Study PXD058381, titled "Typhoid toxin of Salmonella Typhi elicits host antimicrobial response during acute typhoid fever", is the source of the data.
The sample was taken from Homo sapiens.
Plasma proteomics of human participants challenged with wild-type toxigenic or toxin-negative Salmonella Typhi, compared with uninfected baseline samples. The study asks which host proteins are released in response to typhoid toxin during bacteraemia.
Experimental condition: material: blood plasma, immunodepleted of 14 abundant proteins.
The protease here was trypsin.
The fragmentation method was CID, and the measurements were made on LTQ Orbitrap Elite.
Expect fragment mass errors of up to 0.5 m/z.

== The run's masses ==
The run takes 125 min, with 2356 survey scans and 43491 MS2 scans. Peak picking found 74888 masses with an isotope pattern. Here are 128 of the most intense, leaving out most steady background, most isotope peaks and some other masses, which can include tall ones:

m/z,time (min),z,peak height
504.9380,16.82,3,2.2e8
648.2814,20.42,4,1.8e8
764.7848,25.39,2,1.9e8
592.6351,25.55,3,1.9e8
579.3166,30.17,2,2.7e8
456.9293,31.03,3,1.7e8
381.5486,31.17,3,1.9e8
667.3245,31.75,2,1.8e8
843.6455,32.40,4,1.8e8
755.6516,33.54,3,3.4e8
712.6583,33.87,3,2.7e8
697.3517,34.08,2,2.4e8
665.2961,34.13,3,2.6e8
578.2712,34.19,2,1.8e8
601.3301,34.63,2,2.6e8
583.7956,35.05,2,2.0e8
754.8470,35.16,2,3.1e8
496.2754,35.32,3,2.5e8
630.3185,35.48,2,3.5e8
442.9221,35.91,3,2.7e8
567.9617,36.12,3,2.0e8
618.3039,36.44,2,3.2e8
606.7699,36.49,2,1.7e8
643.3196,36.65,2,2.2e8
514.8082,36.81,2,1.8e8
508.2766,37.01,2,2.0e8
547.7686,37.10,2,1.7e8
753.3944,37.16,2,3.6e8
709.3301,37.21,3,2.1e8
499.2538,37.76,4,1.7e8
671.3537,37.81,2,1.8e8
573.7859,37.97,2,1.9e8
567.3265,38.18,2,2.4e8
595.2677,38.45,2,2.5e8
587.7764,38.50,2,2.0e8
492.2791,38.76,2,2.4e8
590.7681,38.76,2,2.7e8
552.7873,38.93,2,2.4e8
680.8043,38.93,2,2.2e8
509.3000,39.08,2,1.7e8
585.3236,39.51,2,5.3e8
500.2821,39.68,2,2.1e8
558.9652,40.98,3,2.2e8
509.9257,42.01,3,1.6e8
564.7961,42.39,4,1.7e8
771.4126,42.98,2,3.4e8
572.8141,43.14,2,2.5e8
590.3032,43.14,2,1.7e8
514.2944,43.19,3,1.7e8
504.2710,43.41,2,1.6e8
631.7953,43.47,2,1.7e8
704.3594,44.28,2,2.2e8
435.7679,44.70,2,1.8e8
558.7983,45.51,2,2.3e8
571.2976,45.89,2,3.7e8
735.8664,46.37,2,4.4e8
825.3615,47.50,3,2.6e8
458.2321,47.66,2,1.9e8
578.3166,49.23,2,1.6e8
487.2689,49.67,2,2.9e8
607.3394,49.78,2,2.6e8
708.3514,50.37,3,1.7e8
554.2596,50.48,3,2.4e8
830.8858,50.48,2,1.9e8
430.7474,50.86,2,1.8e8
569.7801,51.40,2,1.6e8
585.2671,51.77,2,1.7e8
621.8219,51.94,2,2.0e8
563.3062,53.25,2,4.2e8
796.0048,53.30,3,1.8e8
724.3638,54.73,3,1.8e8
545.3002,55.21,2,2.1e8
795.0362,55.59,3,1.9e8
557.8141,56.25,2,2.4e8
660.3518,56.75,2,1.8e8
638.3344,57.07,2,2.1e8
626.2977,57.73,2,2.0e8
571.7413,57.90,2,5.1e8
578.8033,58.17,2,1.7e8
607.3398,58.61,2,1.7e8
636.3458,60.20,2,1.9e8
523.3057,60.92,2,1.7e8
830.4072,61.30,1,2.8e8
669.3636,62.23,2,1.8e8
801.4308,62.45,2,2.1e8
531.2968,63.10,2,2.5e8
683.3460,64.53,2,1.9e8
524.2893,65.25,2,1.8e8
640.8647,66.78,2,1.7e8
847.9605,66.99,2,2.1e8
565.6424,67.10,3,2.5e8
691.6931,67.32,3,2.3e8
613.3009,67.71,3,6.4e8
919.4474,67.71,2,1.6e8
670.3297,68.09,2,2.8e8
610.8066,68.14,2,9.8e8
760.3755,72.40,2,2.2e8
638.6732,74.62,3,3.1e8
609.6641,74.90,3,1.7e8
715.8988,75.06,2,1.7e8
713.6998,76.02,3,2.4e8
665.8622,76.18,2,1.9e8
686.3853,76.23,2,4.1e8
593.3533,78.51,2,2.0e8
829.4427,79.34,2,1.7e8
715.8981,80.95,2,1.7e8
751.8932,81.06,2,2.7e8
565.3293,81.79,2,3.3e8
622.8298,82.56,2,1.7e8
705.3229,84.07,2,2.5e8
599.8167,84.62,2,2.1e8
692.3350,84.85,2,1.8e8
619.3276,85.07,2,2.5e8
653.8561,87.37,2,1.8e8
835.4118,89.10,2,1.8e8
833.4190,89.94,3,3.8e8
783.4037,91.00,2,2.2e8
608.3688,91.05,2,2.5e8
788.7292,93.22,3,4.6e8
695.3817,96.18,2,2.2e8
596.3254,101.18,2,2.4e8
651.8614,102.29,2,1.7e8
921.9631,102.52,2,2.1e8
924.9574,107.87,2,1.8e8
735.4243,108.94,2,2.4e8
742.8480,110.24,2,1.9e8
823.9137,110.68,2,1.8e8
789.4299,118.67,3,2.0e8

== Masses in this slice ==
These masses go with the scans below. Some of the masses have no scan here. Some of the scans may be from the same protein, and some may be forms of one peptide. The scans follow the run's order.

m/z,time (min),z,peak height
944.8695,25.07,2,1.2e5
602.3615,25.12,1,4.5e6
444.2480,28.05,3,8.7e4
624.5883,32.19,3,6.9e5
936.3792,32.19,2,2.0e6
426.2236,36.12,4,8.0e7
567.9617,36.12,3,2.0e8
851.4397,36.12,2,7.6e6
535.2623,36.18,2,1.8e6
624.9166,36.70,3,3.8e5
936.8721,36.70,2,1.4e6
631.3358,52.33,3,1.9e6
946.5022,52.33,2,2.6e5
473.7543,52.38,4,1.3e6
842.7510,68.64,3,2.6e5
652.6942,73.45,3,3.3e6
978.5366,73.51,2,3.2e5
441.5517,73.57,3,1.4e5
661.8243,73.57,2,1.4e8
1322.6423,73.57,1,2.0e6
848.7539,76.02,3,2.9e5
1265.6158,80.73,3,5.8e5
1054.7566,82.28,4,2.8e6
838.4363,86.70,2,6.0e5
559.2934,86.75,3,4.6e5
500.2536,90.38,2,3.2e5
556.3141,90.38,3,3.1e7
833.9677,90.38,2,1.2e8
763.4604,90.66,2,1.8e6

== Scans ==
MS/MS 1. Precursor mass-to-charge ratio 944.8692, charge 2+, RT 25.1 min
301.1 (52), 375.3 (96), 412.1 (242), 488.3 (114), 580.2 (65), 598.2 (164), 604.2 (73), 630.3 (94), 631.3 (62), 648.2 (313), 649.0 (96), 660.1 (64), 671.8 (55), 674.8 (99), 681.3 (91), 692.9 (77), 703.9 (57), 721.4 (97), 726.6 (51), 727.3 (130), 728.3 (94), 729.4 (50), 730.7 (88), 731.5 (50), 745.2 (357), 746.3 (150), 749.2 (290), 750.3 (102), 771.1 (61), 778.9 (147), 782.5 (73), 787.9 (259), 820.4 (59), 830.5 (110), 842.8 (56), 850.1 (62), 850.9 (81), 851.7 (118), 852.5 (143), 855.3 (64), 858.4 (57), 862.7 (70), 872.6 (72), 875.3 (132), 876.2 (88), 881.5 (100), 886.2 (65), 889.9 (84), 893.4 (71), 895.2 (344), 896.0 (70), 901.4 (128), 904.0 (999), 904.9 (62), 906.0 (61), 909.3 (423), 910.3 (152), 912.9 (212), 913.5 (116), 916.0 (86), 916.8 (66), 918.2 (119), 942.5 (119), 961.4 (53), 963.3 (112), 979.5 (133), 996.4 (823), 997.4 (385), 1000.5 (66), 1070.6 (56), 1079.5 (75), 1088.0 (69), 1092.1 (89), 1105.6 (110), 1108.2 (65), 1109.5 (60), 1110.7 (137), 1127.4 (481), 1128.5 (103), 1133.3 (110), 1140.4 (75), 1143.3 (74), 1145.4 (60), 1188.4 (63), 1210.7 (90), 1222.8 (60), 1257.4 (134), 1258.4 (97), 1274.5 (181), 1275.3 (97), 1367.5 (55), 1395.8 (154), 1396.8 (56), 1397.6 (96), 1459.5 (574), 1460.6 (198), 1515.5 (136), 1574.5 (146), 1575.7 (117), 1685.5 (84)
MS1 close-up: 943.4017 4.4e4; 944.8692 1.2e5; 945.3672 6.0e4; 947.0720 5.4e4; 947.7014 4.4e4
Peak assignments: y3-17 at 301.1, y4 at 375.3, b4-17 at 412.1, y5 at 488.3, b6-17 at 598.2, y6-18 at 630.3, y6 at 648.2, y6 M+1 at 649.0, y13(2+) at 730.7, b7-17 at 745.2, b7-17 M+1 at 746.3, y7 at 749.2, y7 M+1 at 750.3, y14(2+) at 787.9, y15(2+) at 852.5, b8-18 at 875.3, b8 at 893.4, y8 at 909.3, y8 M+1 at 910.3, b9-17 at 963.3, y9 at 996.4, y9 M+1 at 997.4, y10-18 at 1109.5, y10 at 1127.4, y10 M+1 at 1128.5, b10 at 1140.4, y11-17 at 1257.4, y11-17 M+1 at 1258.4, y11 at 1274.5, y11 M+1 at 1275.3, y14 at 1574.5, b15 at 1685.5
Leading candidate: QGENGQ(+0.98)M(+15.99)MSC(+57.02)TC(+57.02)LGNGK
Match probability: 50%
Runners-up: QGEN(+0.98)GQMM(+15.99)SC(+57.02)TC(+57.02)LGNGK 30%; QGENGQ(+0.98)MM(+15.99)SC(+57.02)TC(+57.02)LGNGK 15%

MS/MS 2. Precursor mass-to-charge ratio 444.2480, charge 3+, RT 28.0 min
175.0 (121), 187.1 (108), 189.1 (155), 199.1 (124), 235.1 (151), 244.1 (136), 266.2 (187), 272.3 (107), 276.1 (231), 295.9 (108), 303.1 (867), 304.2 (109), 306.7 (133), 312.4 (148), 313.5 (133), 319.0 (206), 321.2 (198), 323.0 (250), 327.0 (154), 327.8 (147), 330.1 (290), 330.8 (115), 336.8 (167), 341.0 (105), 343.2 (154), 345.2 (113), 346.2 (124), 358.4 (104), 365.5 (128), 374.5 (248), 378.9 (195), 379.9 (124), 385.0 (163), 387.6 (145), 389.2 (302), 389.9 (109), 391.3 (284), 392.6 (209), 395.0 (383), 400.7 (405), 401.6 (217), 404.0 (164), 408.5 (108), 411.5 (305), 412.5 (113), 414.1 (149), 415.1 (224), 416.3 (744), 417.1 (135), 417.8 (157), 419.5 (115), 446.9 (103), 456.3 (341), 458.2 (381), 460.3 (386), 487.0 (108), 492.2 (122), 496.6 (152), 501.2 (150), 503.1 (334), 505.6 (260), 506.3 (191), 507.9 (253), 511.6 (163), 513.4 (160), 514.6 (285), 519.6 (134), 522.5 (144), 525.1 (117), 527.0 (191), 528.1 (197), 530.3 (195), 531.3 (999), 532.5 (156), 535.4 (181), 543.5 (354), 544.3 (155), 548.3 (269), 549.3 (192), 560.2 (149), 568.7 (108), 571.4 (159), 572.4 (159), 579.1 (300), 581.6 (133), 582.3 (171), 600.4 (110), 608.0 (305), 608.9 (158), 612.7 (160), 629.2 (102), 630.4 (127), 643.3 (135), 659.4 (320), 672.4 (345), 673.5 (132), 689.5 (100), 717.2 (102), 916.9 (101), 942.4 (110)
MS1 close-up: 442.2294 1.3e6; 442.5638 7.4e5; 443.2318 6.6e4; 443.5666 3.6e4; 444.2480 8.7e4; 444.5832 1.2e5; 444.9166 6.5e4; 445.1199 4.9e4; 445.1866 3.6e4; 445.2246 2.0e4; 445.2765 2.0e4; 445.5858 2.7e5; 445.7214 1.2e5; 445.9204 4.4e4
Peak assignments: y1 at 175.0, b5(2+) at 272.3, y2 at 303.1, b6(2+) at 336.8, b3 at 343.2, y6(2+) at 395.0, b7(2+) at 400.7, y3 at 416.3, y3 M+1 at 417.1, b4 at 456.3, b8(2+) at 458.2, y4 at 531.3, y4 M+1 at 532.5, b5 at 543.5, b5 M+1 at 544.3, b10(2+) at 579.1, y5 at 659.4, b6 at 672.4, b6 M+1 at 673.5
Leading candidate: KLTISEQN(+0.98)IQR
Match probability: 95%

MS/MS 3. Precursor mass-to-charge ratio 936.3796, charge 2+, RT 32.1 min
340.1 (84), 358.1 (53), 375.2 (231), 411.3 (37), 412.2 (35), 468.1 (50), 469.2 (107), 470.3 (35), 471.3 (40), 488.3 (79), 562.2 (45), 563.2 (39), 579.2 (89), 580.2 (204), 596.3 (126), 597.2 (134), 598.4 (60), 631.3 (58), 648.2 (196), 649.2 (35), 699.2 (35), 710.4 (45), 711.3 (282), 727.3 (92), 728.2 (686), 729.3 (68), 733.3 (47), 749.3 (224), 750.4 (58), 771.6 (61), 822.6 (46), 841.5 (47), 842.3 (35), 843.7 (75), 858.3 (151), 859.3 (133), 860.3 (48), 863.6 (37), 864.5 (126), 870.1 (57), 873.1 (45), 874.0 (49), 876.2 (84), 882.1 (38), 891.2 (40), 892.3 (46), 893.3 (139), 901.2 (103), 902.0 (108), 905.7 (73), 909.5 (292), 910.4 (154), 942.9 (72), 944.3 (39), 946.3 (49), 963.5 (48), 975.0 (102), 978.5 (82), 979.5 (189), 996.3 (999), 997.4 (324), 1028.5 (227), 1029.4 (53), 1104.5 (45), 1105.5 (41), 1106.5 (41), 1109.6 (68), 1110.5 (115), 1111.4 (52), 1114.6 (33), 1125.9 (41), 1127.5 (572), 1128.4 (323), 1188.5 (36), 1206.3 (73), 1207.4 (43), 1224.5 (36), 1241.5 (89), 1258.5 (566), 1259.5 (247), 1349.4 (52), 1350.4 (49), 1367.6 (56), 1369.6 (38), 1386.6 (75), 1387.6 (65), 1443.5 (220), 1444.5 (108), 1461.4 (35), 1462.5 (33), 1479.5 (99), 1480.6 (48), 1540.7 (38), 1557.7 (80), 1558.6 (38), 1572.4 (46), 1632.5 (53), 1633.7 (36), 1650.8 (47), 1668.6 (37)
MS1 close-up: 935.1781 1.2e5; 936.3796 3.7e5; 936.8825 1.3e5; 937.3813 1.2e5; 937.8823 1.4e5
Peak assignments: y4-17 at 358.1, y4 at 375.2, b5-18 at 468.1, b5-17 at 469.2, y5-17 at 471.3, y5 at 488.3, b6-18 at 596.3, b6-17 at 597.2, y6-17 at 631.3, y6 at 648.2, y6 M+1 at 649.2, b7-18 at 727.3, b7-17 at 728.2, b7-17 M+1 at 729.3, y7 at 749.3, y7 M+1 at 750.4, b8-18 at 858.3, b8 at 876.2, y8-17 at 892.3, y8 at 909.5, y8 M+1 at 910.4, b9-17 at 946.3, b9 at 963.5, y9-18 at 978.5, y9 at 996.3, y9 M+1 at 997.4, y10-17 at 1110.5, y10-17 M+1 at 1111.4, y10 at 1127.5, y10 M+1 at 1128.4, b11 at 1224.5, y11 at 1258.5, y11 M+1 at 1259.5, y12 at 1386.6, y12 M+1 at 1387.6, y13 at 1443.5, y13 M+1 at 1444.5, b13-18 at 1479.5, y14 at 1557.7, y14 M+1 at 1558.6
Leading candidate: QGENGQMMSC(+57.02)TC(+57.02)LGNGK
Match probability: 99%

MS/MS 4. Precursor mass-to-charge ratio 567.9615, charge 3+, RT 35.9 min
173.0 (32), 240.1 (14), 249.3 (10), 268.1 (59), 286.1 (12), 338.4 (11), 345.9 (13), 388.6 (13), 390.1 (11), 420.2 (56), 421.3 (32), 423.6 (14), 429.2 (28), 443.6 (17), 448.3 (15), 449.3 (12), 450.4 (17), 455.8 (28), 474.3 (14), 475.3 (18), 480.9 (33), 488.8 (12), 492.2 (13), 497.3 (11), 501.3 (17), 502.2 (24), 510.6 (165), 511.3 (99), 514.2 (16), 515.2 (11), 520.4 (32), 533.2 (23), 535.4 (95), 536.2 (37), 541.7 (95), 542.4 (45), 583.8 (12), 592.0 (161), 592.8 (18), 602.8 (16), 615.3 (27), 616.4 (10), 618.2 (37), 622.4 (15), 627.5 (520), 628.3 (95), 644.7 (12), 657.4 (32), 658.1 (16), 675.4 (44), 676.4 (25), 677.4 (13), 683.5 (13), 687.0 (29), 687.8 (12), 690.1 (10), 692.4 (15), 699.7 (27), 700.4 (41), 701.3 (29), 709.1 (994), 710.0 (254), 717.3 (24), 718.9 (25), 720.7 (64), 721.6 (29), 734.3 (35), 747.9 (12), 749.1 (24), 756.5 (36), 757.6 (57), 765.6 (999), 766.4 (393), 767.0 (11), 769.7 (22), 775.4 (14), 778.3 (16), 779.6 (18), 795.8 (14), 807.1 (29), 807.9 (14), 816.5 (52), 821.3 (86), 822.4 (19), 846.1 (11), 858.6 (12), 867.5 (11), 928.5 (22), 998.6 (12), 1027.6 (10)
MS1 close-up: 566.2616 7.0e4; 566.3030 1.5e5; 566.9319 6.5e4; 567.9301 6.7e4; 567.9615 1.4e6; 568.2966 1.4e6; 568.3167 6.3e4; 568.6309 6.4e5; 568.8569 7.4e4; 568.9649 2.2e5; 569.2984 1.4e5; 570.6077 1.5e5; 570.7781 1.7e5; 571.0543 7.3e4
Peak assignments: b2 at 173.0, b3-18 at 268.1, b5-18 at 502.2, y13(3+) at 510.6, b5 at 520.4, y9(2+) at 535.4, y10(2+) at 592.0, b6-18 at 615.3, b6-18 M+1 at 616.4, y11(2+) at 627.5, b12(2+) at 628.3, y5 at 675.4, y5 M+1 at 676.4, y12(2+) at 709.1, y13(2+) at 765.6, b9 at 928.5
Leading candidate: ATLYALSHAVNNYHK
Match probability: 99%

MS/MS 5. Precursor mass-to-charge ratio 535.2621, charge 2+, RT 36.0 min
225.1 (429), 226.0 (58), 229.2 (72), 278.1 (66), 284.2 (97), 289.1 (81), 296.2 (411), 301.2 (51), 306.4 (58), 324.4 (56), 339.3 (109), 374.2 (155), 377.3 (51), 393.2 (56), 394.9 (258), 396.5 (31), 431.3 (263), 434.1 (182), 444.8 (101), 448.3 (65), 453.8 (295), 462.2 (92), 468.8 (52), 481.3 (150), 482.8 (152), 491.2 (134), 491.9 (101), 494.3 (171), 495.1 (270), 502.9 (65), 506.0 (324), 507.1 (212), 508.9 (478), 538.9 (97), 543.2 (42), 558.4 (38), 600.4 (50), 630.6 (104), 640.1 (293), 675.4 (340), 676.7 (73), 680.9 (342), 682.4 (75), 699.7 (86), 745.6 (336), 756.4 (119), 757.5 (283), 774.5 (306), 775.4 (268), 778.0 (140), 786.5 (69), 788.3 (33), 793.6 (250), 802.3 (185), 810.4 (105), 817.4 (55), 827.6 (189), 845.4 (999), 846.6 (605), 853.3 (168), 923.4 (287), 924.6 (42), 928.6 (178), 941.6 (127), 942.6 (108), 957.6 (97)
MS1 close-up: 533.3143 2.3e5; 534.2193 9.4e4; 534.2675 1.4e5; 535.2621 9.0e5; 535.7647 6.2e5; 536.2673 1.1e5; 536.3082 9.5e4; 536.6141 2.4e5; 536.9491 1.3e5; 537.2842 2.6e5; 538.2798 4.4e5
Peak assignments: b2 at 225.1, b3-18 at 278.1, y2 at 284.2, b3 at 296.2, b4-18 at 377.3, b5-18 at 491.2, y8(2+) at 491.9, y4-18 at 543.2, y5 at 675.4, y6 at 774.5, b7 at 786.5, y7 at 845.4, y7 M+1 at 846.6, b8 at 923.4
Leading candidate: SHAVNNYHK
Match probability: 99%

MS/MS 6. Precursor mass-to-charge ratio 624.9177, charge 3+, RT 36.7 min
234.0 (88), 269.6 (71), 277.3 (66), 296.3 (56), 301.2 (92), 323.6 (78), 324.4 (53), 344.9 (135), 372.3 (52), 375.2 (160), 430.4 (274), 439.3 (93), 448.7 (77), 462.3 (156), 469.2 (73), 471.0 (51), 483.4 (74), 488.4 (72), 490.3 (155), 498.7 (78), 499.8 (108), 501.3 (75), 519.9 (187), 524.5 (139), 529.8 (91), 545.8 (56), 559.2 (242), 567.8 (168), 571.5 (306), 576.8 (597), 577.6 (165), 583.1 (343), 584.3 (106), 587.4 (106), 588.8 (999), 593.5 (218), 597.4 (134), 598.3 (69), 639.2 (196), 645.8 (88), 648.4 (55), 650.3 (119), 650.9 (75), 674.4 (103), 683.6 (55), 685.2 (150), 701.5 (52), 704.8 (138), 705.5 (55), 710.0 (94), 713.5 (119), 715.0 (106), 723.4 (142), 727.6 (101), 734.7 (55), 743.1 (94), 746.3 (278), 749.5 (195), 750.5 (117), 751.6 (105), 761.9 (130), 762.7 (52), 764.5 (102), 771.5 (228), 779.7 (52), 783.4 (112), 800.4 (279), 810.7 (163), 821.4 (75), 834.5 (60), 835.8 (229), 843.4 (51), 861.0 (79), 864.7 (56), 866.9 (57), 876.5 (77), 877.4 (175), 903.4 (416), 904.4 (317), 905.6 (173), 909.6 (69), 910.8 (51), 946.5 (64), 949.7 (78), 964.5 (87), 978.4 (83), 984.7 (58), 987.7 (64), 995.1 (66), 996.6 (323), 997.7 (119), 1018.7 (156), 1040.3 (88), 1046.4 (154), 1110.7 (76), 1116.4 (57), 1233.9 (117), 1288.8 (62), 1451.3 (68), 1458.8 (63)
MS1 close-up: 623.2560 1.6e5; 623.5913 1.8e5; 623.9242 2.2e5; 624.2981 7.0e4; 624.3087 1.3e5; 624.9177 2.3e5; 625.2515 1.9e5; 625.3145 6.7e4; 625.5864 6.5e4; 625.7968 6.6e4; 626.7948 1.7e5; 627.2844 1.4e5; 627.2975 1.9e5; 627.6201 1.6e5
Against scan 3, this peptide measures about 0.99 Da heavier. The peaks in common include scan 3's y4, y5, y6, y7, y8 and y9.
Peak assignments: y3-17 at 301.2, y4 at 375.2, b4 or b8-18(2+) at 430.4, b8(2+) at 439.3, b5-18 at 469.2, y5 at 488.4, y9(2+) at 498.7, a6 at 587.4, b6-18 at 597.4, y6 at 648.4, y13-18(2+) at 713.5, b7 at 746.3, y7 at 749.5, y7 M+1 at 750.5, b8 at 877.4, y8 at 909.6, y8 M+1 at 910.8, b9-18 at 946.5, b9 at 964.5, y9 at 996.6, y9 M+1 at 997.7
Leading candidate: QGEN(+0.98)GQMMSC(+57.02)TC(+57.02)LGNGK
Match probability: 85%
Runners-up: Q(+0.98)GENGQMMSC(+57.02)TC(+57.02)LGNGK 5%; QGENGQ(+0.98)MMSC(+57.02)TC(+57.02)LGNGK 5%

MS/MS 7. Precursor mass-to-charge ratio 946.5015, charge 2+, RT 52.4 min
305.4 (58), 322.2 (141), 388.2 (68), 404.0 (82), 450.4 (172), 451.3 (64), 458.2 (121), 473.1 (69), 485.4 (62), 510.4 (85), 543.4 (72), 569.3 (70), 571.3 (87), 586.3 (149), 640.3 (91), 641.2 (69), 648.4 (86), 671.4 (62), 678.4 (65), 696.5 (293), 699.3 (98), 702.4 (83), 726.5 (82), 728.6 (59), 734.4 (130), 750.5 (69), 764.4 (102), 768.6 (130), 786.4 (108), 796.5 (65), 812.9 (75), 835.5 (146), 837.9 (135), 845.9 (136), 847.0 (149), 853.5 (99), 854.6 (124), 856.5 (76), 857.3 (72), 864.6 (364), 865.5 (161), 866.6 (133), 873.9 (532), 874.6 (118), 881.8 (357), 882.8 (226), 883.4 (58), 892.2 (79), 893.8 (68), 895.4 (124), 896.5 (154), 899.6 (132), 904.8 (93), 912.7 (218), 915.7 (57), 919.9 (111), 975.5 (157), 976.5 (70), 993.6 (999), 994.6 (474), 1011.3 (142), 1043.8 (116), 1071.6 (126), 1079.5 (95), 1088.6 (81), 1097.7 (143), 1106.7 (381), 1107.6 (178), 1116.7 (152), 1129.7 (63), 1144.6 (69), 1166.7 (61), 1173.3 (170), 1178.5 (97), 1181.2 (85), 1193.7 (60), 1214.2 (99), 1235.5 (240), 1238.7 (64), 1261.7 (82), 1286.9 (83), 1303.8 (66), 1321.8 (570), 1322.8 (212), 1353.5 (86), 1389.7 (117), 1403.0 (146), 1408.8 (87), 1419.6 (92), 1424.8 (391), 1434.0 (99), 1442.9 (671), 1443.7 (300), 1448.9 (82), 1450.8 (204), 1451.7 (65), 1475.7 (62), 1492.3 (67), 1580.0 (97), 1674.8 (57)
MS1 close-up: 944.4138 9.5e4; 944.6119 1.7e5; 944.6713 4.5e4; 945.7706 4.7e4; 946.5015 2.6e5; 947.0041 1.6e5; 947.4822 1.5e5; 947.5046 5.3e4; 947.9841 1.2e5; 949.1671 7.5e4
Peak assignments: y3 at 450.4, y3 M+1 at 451.3, a5 at 543.4, b5 at 571.3, y5-18 at 678.4, y5 at 696.5, b7 at 786.4, b15(2+) at 873.9, y15(2+) at 881.8, y7 at 896.5, b8 at 899.6, y8-18 at 975.5, y8 at 993.6, y8 M+1 at 994.6, y9-18 at 1088.6, b10 at 1097.7, y9 at 1106.7, y9 M+1 at 1107.6, y11-18 at 1303.8, y11 at 1321.8, y11 M+1 at 1322.8, b13-18 at 1424.8, b13 at 1442.9, b13 M+1 at 1443.7, y12 at 1450.8, y12 M+1 at 1451.7
Leading candidate: EALKESQLPTVMDFRK
Match probability: 99%

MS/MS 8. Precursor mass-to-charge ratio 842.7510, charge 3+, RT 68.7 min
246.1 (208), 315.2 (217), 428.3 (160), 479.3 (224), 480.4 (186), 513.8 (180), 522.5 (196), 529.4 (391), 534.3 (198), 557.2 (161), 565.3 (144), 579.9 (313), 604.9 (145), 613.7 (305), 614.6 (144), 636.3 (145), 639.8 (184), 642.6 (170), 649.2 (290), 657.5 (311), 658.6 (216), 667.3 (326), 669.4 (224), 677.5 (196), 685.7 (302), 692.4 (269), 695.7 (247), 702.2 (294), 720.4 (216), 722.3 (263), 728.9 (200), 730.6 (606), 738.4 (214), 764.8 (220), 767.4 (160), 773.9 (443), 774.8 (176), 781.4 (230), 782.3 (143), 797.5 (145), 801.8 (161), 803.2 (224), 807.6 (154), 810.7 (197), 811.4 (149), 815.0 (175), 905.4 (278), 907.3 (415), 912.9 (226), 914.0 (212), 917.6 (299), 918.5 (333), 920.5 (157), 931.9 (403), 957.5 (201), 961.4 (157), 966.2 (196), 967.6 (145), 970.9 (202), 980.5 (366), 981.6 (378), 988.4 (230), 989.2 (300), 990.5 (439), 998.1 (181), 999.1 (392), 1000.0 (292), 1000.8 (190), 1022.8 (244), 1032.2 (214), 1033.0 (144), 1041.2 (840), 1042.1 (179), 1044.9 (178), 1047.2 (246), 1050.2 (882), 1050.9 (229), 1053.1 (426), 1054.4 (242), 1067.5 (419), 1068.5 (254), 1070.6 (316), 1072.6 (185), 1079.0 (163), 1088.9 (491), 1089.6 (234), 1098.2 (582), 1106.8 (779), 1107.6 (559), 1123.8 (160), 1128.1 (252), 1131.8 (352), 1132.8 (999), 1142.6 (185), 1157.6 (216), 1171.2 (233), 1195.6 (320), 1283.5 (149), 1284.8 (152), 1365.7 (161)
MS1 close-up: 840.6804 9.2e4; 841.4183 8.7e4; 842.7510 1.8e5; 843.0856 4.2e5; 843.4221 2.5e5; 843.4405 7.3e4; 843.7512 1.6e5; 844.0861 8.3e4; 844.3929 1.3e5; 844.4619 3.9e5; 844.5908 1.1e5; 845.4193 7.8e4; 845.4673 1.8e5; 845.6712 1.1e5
Peak assignments: y3 at 315.2, y4 at 428.3, b9(2+) at 479.3, y5 at 529.4, y9(2+) at 534.3, b13-18(2+) at 657.5, y12(2+) at 685.7, y6 at 692.4, y13(2+) at 728.9, b14(2+) at 730.6, b15(2+) at 773.9, b9 at 957.5, y8 at 980.5, b18-18(2+) at 990.5, y19(2+) at 1041.2, b19(2+) at 1050.2, y9 at 1067.5, y9 M+1 at 1068.5, b10 at 1070.6, b20(2+) at 1106.8, b11 at 1157.6, y10 at 1195.6
Leading candidate: GMTRPLSTLISSSQSC(+57.02)QYTLD(-18.01)AK
Match probability: 80%

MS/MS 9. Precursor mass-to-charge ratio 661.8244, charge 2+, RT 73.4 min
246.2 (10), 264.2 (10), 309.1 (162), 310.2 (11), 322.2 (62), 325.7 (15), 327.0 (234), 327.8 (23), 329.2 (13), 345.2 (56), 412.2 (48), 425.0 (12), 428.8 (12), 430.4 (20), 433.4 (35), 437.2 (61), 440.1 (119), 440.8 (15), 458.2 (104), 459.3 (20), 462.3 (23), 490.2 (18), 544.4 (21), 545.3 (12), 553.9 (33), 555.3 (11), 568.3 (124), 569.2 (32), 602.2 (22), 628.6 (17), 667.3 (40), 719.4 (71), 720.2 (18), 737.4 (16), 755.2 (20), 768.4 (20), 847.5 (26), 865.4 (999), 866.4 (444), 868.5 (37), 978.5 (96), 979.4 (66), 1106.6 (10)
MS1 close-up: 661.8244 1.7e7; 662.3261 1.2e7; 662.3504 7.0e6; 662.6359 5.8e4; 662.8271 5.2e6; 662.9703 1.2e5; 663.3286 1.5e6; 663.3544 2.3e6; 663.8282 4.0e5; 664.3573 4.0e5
Peak assignments: y2 at 322.2, b3-18 at 327.0, b3 at 345.2, a4 at 430.4, y7(2+) at 433.4, y3 at 437.2, b4-18 at 440.1, b4 at 458.2, b4 M+1 at 459.3, y9(2+) at 553.9, b5 at 555.3, y4 at 568.3, y4 M+1 at 569.2, y5 at 667.3, b7 at 755.2, y6 at 768.4, y7-18 at 847.5, y7 at 865.4, y7 M+1 at 866.4, b8-18 at 868.5, y8 at 978.5, y8 M+1 at 979.4
Leading candidate: ESQLPTVMDFR
Match probability: 99%

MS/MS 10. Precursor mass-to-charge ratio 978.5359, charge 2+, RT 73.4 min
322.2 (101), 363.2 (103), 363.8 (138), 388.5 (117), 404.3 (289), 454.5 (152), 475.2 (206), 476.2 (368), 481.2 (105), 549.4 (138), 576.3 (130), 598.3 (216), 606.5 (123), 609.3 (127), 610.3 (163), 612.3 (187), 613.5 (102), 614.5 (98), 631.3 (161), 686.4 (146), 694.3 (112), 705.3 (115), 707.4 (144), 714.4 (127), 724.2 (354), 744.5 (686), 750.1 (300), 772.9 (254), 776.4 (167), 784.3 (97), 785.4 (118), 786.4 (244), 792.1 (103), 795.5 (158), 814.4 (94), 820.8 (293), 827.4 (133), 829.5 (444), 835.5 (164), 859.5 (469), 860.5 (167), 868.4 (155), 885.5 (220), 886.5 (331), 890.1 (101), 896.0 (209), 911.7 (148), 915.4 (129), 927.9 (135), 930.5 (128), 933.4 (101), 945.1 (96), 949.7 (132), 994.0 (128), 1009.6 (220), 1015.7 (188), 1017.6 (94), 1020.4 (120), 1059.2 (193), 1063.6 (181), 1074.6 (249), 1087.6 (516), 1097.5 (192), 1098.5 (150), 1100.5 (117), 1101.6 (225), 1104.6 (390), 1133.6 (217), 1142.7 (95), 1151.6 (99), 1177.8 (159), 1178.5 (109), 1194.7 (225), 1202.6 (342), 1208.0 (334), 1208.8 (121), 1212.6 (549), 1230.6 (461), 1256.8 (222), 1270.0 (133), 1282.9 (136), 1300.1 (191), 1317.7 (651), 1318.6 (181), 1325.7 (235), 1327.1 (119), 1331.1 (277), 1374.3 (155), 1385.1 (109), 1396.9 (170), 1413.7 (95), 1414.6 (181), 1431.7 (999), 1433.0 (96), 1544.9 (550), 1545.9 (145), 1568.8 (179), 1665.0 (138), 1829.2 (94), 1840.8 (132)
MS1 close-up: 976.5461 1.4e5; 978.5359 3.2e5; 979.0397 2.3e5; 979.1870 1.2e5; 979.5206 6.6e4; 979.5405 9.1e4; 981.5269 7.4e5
Peak assignments: y5 at 631.3, y6 at 744.5, y13(2+) at 772.9, a8 at 827.4, y14(2+) at 829.5, y7 at 859.5, y7 M+1 at 860.5, y15(2+) at 886.5, b10 at 1097.5, b10 M+1 at 1098.5, y9 at 1101.6, b11-18 at 1194.7, b11 at 1212.6, y10 at 1230.6, y11 at 1317.7, y11 M+1 at 1318.6, b12 at 1325.7, y12 at 1431.7, y13 at 1544.9, y13 M+1 at 1545.9, b14 at 1568.8
Leading candidate: IANILNSEELDIQDLKK
Match probability: 99%

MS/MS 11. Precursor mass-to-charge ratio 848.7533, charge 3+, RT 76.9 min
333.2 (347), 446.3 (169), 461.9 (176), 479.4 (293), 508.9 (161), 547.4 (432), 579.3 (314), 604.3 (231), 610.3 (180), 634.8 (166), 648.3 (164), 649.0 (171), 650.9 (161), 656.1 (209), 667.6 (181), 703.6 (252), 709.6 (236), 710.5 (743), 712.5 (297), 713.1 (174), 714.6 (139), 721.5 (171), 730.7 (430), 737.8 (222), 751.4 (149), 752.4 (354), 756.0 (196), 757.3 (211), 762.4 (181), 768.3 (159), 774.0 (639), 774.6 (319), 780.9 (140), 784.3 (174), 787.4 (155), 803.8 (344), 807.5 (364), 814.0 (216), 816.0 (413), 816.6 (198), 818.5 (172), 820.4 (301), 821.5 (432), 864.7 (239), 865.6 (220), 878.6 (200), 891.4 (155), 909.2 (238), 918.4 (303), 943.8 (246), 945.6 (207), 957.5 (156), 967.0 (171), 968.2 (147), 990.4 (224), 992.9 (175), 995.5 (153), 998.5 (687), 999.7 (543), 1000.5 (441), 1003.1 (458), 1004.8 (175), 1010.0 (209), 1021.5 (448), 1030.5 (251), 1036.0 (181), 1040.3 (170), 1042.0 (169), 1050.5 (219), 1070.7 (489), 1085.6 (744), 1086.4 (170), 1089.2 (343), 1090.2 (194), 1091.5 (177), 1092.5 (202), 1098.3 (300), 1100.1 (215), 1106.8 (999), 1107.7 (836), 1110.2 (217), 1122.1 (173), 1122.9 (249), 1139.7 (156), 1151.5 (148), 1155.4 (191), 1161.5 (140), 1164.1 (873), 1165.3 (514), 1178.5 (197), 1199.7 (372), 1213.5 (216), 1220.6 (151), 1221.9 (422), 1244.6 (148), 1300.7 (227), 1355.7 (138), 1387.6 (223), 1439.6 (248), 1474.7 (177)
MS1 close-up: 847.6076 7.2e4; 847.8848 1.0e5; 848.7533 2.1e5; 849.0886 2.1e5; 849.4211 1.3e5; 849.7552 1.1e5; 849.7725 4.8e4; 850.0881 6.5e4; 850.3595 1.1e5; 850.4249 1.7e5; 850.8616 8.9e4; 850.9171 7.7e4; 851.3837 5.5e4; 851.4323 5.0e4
Peak assignments: y3 at 333.2, y4 or b4 at 446.3, b9(2+) at 479.4, y5 at 547.4, b11(2+) at 579.3, y11(2+) at 650.9, y6 at 710.5, b14(2+) at 730.7, y13(2+) at 737.8, y20(3+) at 752.4, b15(2+) at 774.0, b17-18(2+) at 909.2, b17(2+) at 918.4, b9 at 957.5, y8 at 998.5, b10 at 1070.7, y9 at 1085.6, y9 M+1 at 1086.4, b20(2+) at 1106.8, b11-18 at 1139.7, b21(2+) at 1164.1, b22(2+) at 1199.7, y10 at 1213.5, y11 at 1300.7, y12 at 1387.6, y13 at 1474.7
Leading candidate: GMTRPLSTLISSSQSC(+57.02)QYTLDAK
Match probability: 99%

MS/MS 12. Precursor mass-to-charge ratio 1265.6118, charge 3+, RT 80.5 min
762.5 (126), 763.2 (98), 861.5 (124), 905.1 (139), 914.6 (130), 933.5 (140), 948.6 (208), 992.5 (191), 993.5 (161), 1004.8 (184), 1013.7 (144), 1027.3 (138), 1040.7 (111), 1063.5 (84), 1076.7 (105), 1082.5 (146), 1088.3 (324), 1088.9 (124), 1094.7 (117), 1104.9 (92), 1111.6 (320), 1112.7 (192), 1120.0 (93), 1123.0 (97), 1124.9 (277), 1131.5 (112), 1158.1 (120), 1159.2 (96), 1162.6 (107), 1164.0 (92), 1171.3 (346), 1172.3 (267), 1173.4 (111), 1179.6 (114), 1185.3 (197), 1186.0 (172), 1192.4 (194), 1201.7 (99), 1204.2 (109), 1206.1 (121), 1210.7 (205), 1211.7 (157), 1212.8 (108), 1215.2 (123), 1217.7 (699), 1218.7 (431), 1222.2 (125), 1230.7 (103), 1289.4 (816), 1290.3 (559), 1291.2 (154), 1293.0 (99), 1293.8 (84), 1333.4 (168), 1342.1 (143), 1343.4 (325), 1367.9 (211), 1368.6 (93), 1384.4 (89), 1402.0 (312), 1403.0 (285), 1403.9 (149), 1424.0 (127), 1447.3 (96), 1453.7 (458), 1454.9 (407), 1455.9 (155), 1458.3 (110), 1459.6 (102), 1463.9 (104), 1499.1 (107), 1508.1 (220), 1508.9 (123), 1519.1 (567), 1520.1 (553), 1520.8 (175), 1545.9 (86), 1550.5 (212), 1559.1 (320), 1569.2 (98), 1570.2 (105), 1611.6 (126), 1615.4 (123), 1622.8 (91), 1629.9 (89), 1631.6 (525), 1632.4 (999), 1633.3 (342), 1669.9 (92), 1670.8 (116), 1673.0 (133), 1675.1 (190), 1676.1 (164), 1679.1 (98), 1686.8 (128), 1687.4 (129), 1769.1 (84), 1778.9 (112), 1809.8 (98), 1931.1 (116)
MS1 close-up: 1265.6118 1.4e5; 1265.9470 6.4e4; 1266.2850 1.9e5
Peak assignments: y6 at 762.5, y7 at 861.5, y8 at 948.6, b9 at 992.5, b19(2+) at 1063.5, y29(3+) at 1088.3, y9 at 1111.6, y9 M+1 at 1112.7, b21(2+) at 1171.3, y10 at 1210.7, y10 M+1 at 1211.7, b22(2+) at 1215.2, y23(2+) at 1289.4, y25(2+) at 1402.0, y13 at 1453.7, y13 M+1 at 1454.9, y27(2+) at 1519.1, b29(2+) at 1545.9, y29(2+) at 1631.6, y15 at 1669.9, y15 M+1 at 1670.8
Leading candidate: AAVYQPQPHPQ(+0.98)PPPYGHC(+57.02)VTDSGVVYSVGMQWLK
Match probability: 45%
Runners-up: AAVYQPQ(+0.98)PHPQPPPYGHC(+57.02)VTDSGVVYSVGMQWLK 15%; AAVYQ(+0.98)PQPHPQPPPYGHC(+57.02)VTDSGVVYSVGMQWLK 10%; AAVYQPQPHPQPPPYGHC(+57.02)VTDSGVVYSVGMQWLK with an M+1 precursor 5%

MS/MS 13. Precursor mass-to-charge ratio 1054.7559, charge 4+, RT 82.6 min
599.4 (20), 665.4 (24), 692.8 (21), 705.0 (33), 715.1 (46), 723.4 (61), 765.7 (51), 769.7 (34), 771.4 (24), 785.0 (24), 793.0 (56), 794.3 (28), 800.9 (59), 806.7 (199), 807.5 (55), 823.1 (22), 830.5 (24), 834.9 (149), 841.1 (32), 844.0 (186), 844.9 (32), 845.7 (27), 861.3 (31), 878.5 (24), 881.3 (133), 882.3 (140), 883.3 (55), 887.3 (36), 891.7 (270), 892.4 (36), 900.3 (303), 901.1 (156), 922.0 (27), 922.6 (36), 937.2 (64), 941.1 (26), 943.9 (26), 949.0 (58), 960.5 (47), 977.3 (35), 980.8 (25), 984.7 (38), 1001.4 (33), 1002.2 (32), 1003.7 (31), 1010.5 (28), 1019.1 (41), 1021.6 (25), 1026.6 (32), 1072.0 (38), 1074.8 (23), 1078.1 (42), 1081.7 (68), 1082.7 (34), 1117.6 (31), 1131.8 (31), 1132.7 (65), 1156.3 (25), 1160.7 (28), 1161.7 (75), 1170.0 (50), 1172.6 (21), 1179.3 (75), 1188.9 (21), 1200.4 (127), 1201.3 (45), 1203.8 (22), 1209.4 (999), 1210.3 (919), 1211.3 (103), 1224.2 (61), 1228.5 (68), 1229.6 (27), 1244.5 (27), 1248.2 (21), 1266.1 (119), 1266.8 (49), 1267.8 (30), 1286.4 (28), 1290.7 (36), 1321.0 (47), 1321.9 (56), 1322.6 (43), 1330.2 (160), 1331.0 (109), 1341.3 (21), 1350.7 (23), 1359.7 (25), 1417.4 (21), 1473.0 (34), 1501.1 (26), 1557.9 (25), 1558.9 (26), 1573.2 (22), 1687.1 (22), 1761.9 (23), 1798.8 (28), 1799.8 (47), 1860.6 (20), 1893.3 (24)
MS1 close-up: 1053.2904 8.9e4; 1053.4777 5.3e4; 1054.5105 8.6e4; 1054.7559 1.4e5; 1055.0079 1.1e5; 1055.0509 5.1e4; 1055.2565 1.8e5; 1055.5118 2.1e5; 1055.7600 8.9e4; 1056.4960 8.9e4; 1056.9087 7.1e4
Peak assignments: y22(3+) at 806.7, b16-18(2+) at 834.9, b16(2+) at 844.0, y15(2+) or y24-17(3+) at 881.3, b17-18(2+) at 891.7, b17(2+) at 900.3, y19(2+) at 1081.7, y21(2+) at 1160.7, y22-18(2+) or y22-17(2+) at 1200.4, y22(2+) at 1209.4, y23(2+) at 1266.1, b15 at 1558.9, y15 at 1761.9, b17 at 1799.8
Leading candidate: TPFVTHPGYDTGN(+0.98)GIQLPGTSGQQPSVGQQMIFEEHGFR
Match probability: 80%
Runners-up: TPFVTHPGYDTGNGIQ(+0.98)LPGTSGQQPSVGQQMIFEEHGFR 5%

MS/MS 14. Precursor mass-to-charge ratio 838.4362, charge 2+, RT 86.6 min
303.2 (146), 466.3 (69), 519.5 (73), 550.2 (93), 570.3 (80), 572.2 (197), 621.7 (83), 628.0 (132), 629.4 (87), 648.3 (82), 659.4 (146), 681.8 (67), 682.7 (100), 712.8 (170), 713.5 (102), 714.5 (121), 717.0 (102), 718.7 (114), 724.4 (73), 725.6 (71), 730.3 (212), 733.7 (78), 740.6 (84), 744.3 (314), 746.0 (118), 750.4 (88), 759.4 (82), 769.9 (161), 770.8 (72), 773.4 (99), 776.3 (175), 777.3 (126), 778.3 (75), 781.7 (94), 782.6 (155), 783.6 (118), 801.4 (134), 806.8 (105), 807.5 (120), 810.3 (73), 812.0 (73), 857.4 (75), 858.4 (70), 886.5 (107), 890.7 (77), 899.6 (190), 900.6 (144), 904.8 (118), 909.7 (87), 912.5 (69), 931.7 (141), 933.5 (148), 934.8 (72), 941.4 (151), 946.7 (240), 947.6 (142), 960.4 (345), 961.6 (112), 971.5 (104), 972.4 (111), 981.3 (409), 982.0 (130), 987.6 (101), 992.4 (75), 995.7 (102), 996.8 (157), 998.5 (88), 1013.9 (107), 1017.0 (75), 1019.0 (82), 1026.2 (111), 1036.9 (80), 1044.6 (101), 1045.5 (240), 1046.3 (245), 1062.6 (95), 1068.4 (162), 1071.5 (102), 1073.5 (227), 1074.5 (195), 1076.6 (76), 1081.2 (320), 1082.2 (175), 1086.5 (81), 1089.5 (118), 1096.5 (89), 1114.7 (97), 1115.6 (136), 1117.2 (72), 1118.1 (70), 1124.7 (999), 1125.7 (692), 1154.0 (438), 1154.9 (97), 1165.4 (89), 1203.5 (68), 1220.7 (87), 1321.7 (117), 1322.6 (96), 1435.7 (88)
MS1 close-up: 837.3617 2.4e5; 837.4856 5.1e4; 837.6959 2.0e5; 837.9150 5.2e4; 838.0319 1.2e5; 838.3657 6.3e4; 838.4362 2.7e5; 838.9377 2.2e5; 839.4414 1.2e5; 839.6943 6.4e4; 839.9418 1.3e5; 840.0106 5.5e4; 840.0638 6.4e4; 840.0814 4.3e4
Peak assignments: y2 at 303.2, y5 at 572.2, y6 at 659.4, y13(2+) at 725.6, y7 at 730.3, y9 at 960.4, y9 M+1 at 961.6, y10 at 1073.5, y10 M+1 at 1074.5, a10 at 1076.6, b10-18 at 1086.5, y11-17 at 1203.5, y11 at 1220.7, y12 at 1321.7, y12 M+1 at 1322.6
Leading candidate: LLQTFLDDASPGDKR
Match probability: 90%

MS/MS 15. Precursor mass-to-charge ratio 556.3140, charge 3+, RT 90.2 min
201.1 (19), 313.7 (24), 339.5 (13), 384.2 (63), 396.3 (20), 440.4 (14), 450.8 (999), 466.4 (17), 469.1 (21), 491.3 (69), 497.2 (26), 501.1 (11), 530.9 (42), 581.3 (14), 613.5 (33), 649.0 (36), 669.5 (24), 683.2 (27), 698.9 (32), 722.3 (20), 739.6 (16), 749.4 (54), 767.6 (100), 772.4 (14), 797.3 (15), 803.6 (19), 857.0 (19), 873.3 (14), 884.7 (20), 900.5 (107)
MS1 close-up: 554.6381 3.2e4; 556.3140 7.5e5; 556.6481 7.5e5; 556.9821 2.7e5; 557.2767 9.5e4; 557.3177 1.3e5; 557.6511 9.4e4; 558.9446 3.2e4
Peak assignments: b8(2+) at 384.2, y8(2+) at 450.8, y9-18(2+) at 491.3, y11(2+) at 613.5, y12(2+) at 649.0, b8 at 767.6, y8 at 900.5
Leading candidate: GIISALLVPPETEEAK
Match probability: 90%

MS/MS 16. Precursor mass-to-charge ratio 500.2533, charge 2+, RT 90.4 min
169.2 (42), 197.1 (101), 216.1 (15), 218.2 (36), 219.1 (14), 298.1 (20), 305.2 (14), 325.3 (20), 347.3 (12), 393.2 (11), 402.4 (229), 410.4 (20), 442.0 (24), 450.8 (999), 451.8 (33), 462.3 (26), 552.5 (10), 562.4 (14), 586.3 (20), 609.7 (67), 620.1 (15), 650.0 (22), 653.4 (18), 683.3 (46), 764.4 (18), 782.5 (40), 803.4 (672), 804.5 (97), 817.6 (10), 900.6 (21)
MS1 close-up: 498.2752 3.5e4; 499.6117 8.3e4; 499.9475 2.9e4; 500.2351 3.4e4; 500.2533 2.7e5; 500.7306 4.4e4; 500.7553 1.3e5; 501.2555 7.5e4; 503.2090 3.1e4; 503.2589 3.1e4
Peak assignments: a2 at 169.2, b2 at 197.1, y2 at 218.2, y3 at 347.3, y7(2+) at 402.4, y8(2+) at 450.8, b6 at 653.4, b7-18 at 764.4, b7 at 782.5, y7 at 803.4, y7 M+1 at 804.5, y8 at 900.6
Leading candidate: VPPETEEAK
Match probability: 98%

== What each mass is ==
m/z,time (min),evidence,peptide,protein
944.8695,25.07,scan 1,QGENGQ(+0.98)M(+15.99)MSC(+57.02)TC(+57.02)LGNGK (site uncertain),FN1
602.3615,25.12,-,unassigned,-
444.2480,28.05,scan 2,KLTISEQN(+0.98)IQR,APOB
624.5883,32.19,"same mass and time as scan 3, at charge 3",QGENGQMMSC(+57.02)TC(+57.02)LGNGK,FN1
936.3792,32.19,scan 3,QGENGQMMSC(+57.02)TC(+57.02)LGNGK,FN1
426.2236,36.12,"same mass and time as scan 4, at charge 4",ATLYALSHAVNNYHK,APOB
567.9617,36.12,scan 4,ATLYALSHAVNNYHK,APOB
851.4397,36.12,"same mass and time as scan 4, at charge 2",ATLYALSHAVNNYHK,APOB
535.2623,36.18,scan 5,SHAVNNYHK,APOB
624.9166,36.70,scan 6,QGEN(+0.98)GQMMSC(+57.02)TC(+57.02)LGNGK (site uncertain),FN1
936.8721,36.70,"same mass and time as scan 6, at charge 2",QGEN(+0.98)GQMMSC(+57.02)TC(+57.02)LGNGK (site uncertain),FN1
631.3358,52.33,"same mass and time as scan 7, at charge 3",EALKESQLPTVMDFRK,APOB
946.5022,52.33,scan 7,EALKESQLPTVMDFRK,APOB
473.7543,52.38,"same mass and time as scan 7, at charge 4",EALKESQLPTVMDFRK,APOB
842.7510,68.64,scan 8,GMTRPLSTLISSSQSC(+57.02)QYTLD(-18.01)AK (uncertain),"APOB, if the peptide is right"
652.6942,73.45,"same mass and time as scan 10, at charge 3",IANILNSEELDIQDLKK,APOB
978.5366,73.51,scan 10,IANILNSEELDIQDLKK,APOB
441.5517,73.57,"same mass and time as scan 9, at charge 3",ESQLPTVMDFR,APOB
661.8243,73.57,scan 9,ESQLPTVMDFR,APOB
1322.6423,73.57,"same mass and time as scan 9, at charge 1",ESQLPTVMDFR,APOB
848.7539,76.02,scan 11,GMTRPLSTLISSSQSC(+57.02)QYTLDAK,APOB
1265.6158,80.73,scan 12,AAVYQPQPHPQ(+0.98)PPPYGHC(+57.02)VTDSGVVYSVGMQWLK (only a guess),"FN1, if the peptide is right"
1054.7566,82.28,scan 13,TPFVTHPGYDTGN(+0.98)GIQLPGTSGQQPSVGQQMIFEEHGFR (site uncertain),FN1
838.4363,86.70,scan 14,LLQTFLDDASPGDKR,APOB
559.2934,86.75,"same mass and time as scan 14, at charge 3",LLQTFLDDASPGDKR,APOB
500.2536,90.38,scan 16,VPPETEEAK,APOB
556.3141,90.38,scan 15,GIISALLVPPETEEAK,APOB
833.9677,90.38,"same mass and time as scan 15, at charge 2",GIISALLVPPETEEAK,APOB
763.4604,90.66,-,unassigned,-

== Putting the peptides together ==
- Scans 1, 3, 6 and 13: 2 peptides of Fibronectin (FN1, P02751). These scans cover residues 2111-2149 and 2358-2374 of its 2477 residues. Scan 12 may belong here too.
- Scans 2, 4, 5, 7, 9, 10, 11, 14, 15 and 16: 10 peptides of Apolipoprotein B-100 (APOB, P04114). These scans cover residues 159-174, 230-252, 334-344, 440-454, 544-558, 597-613 and 617-632 of its 4563 residues. Scan 8 may belong here too.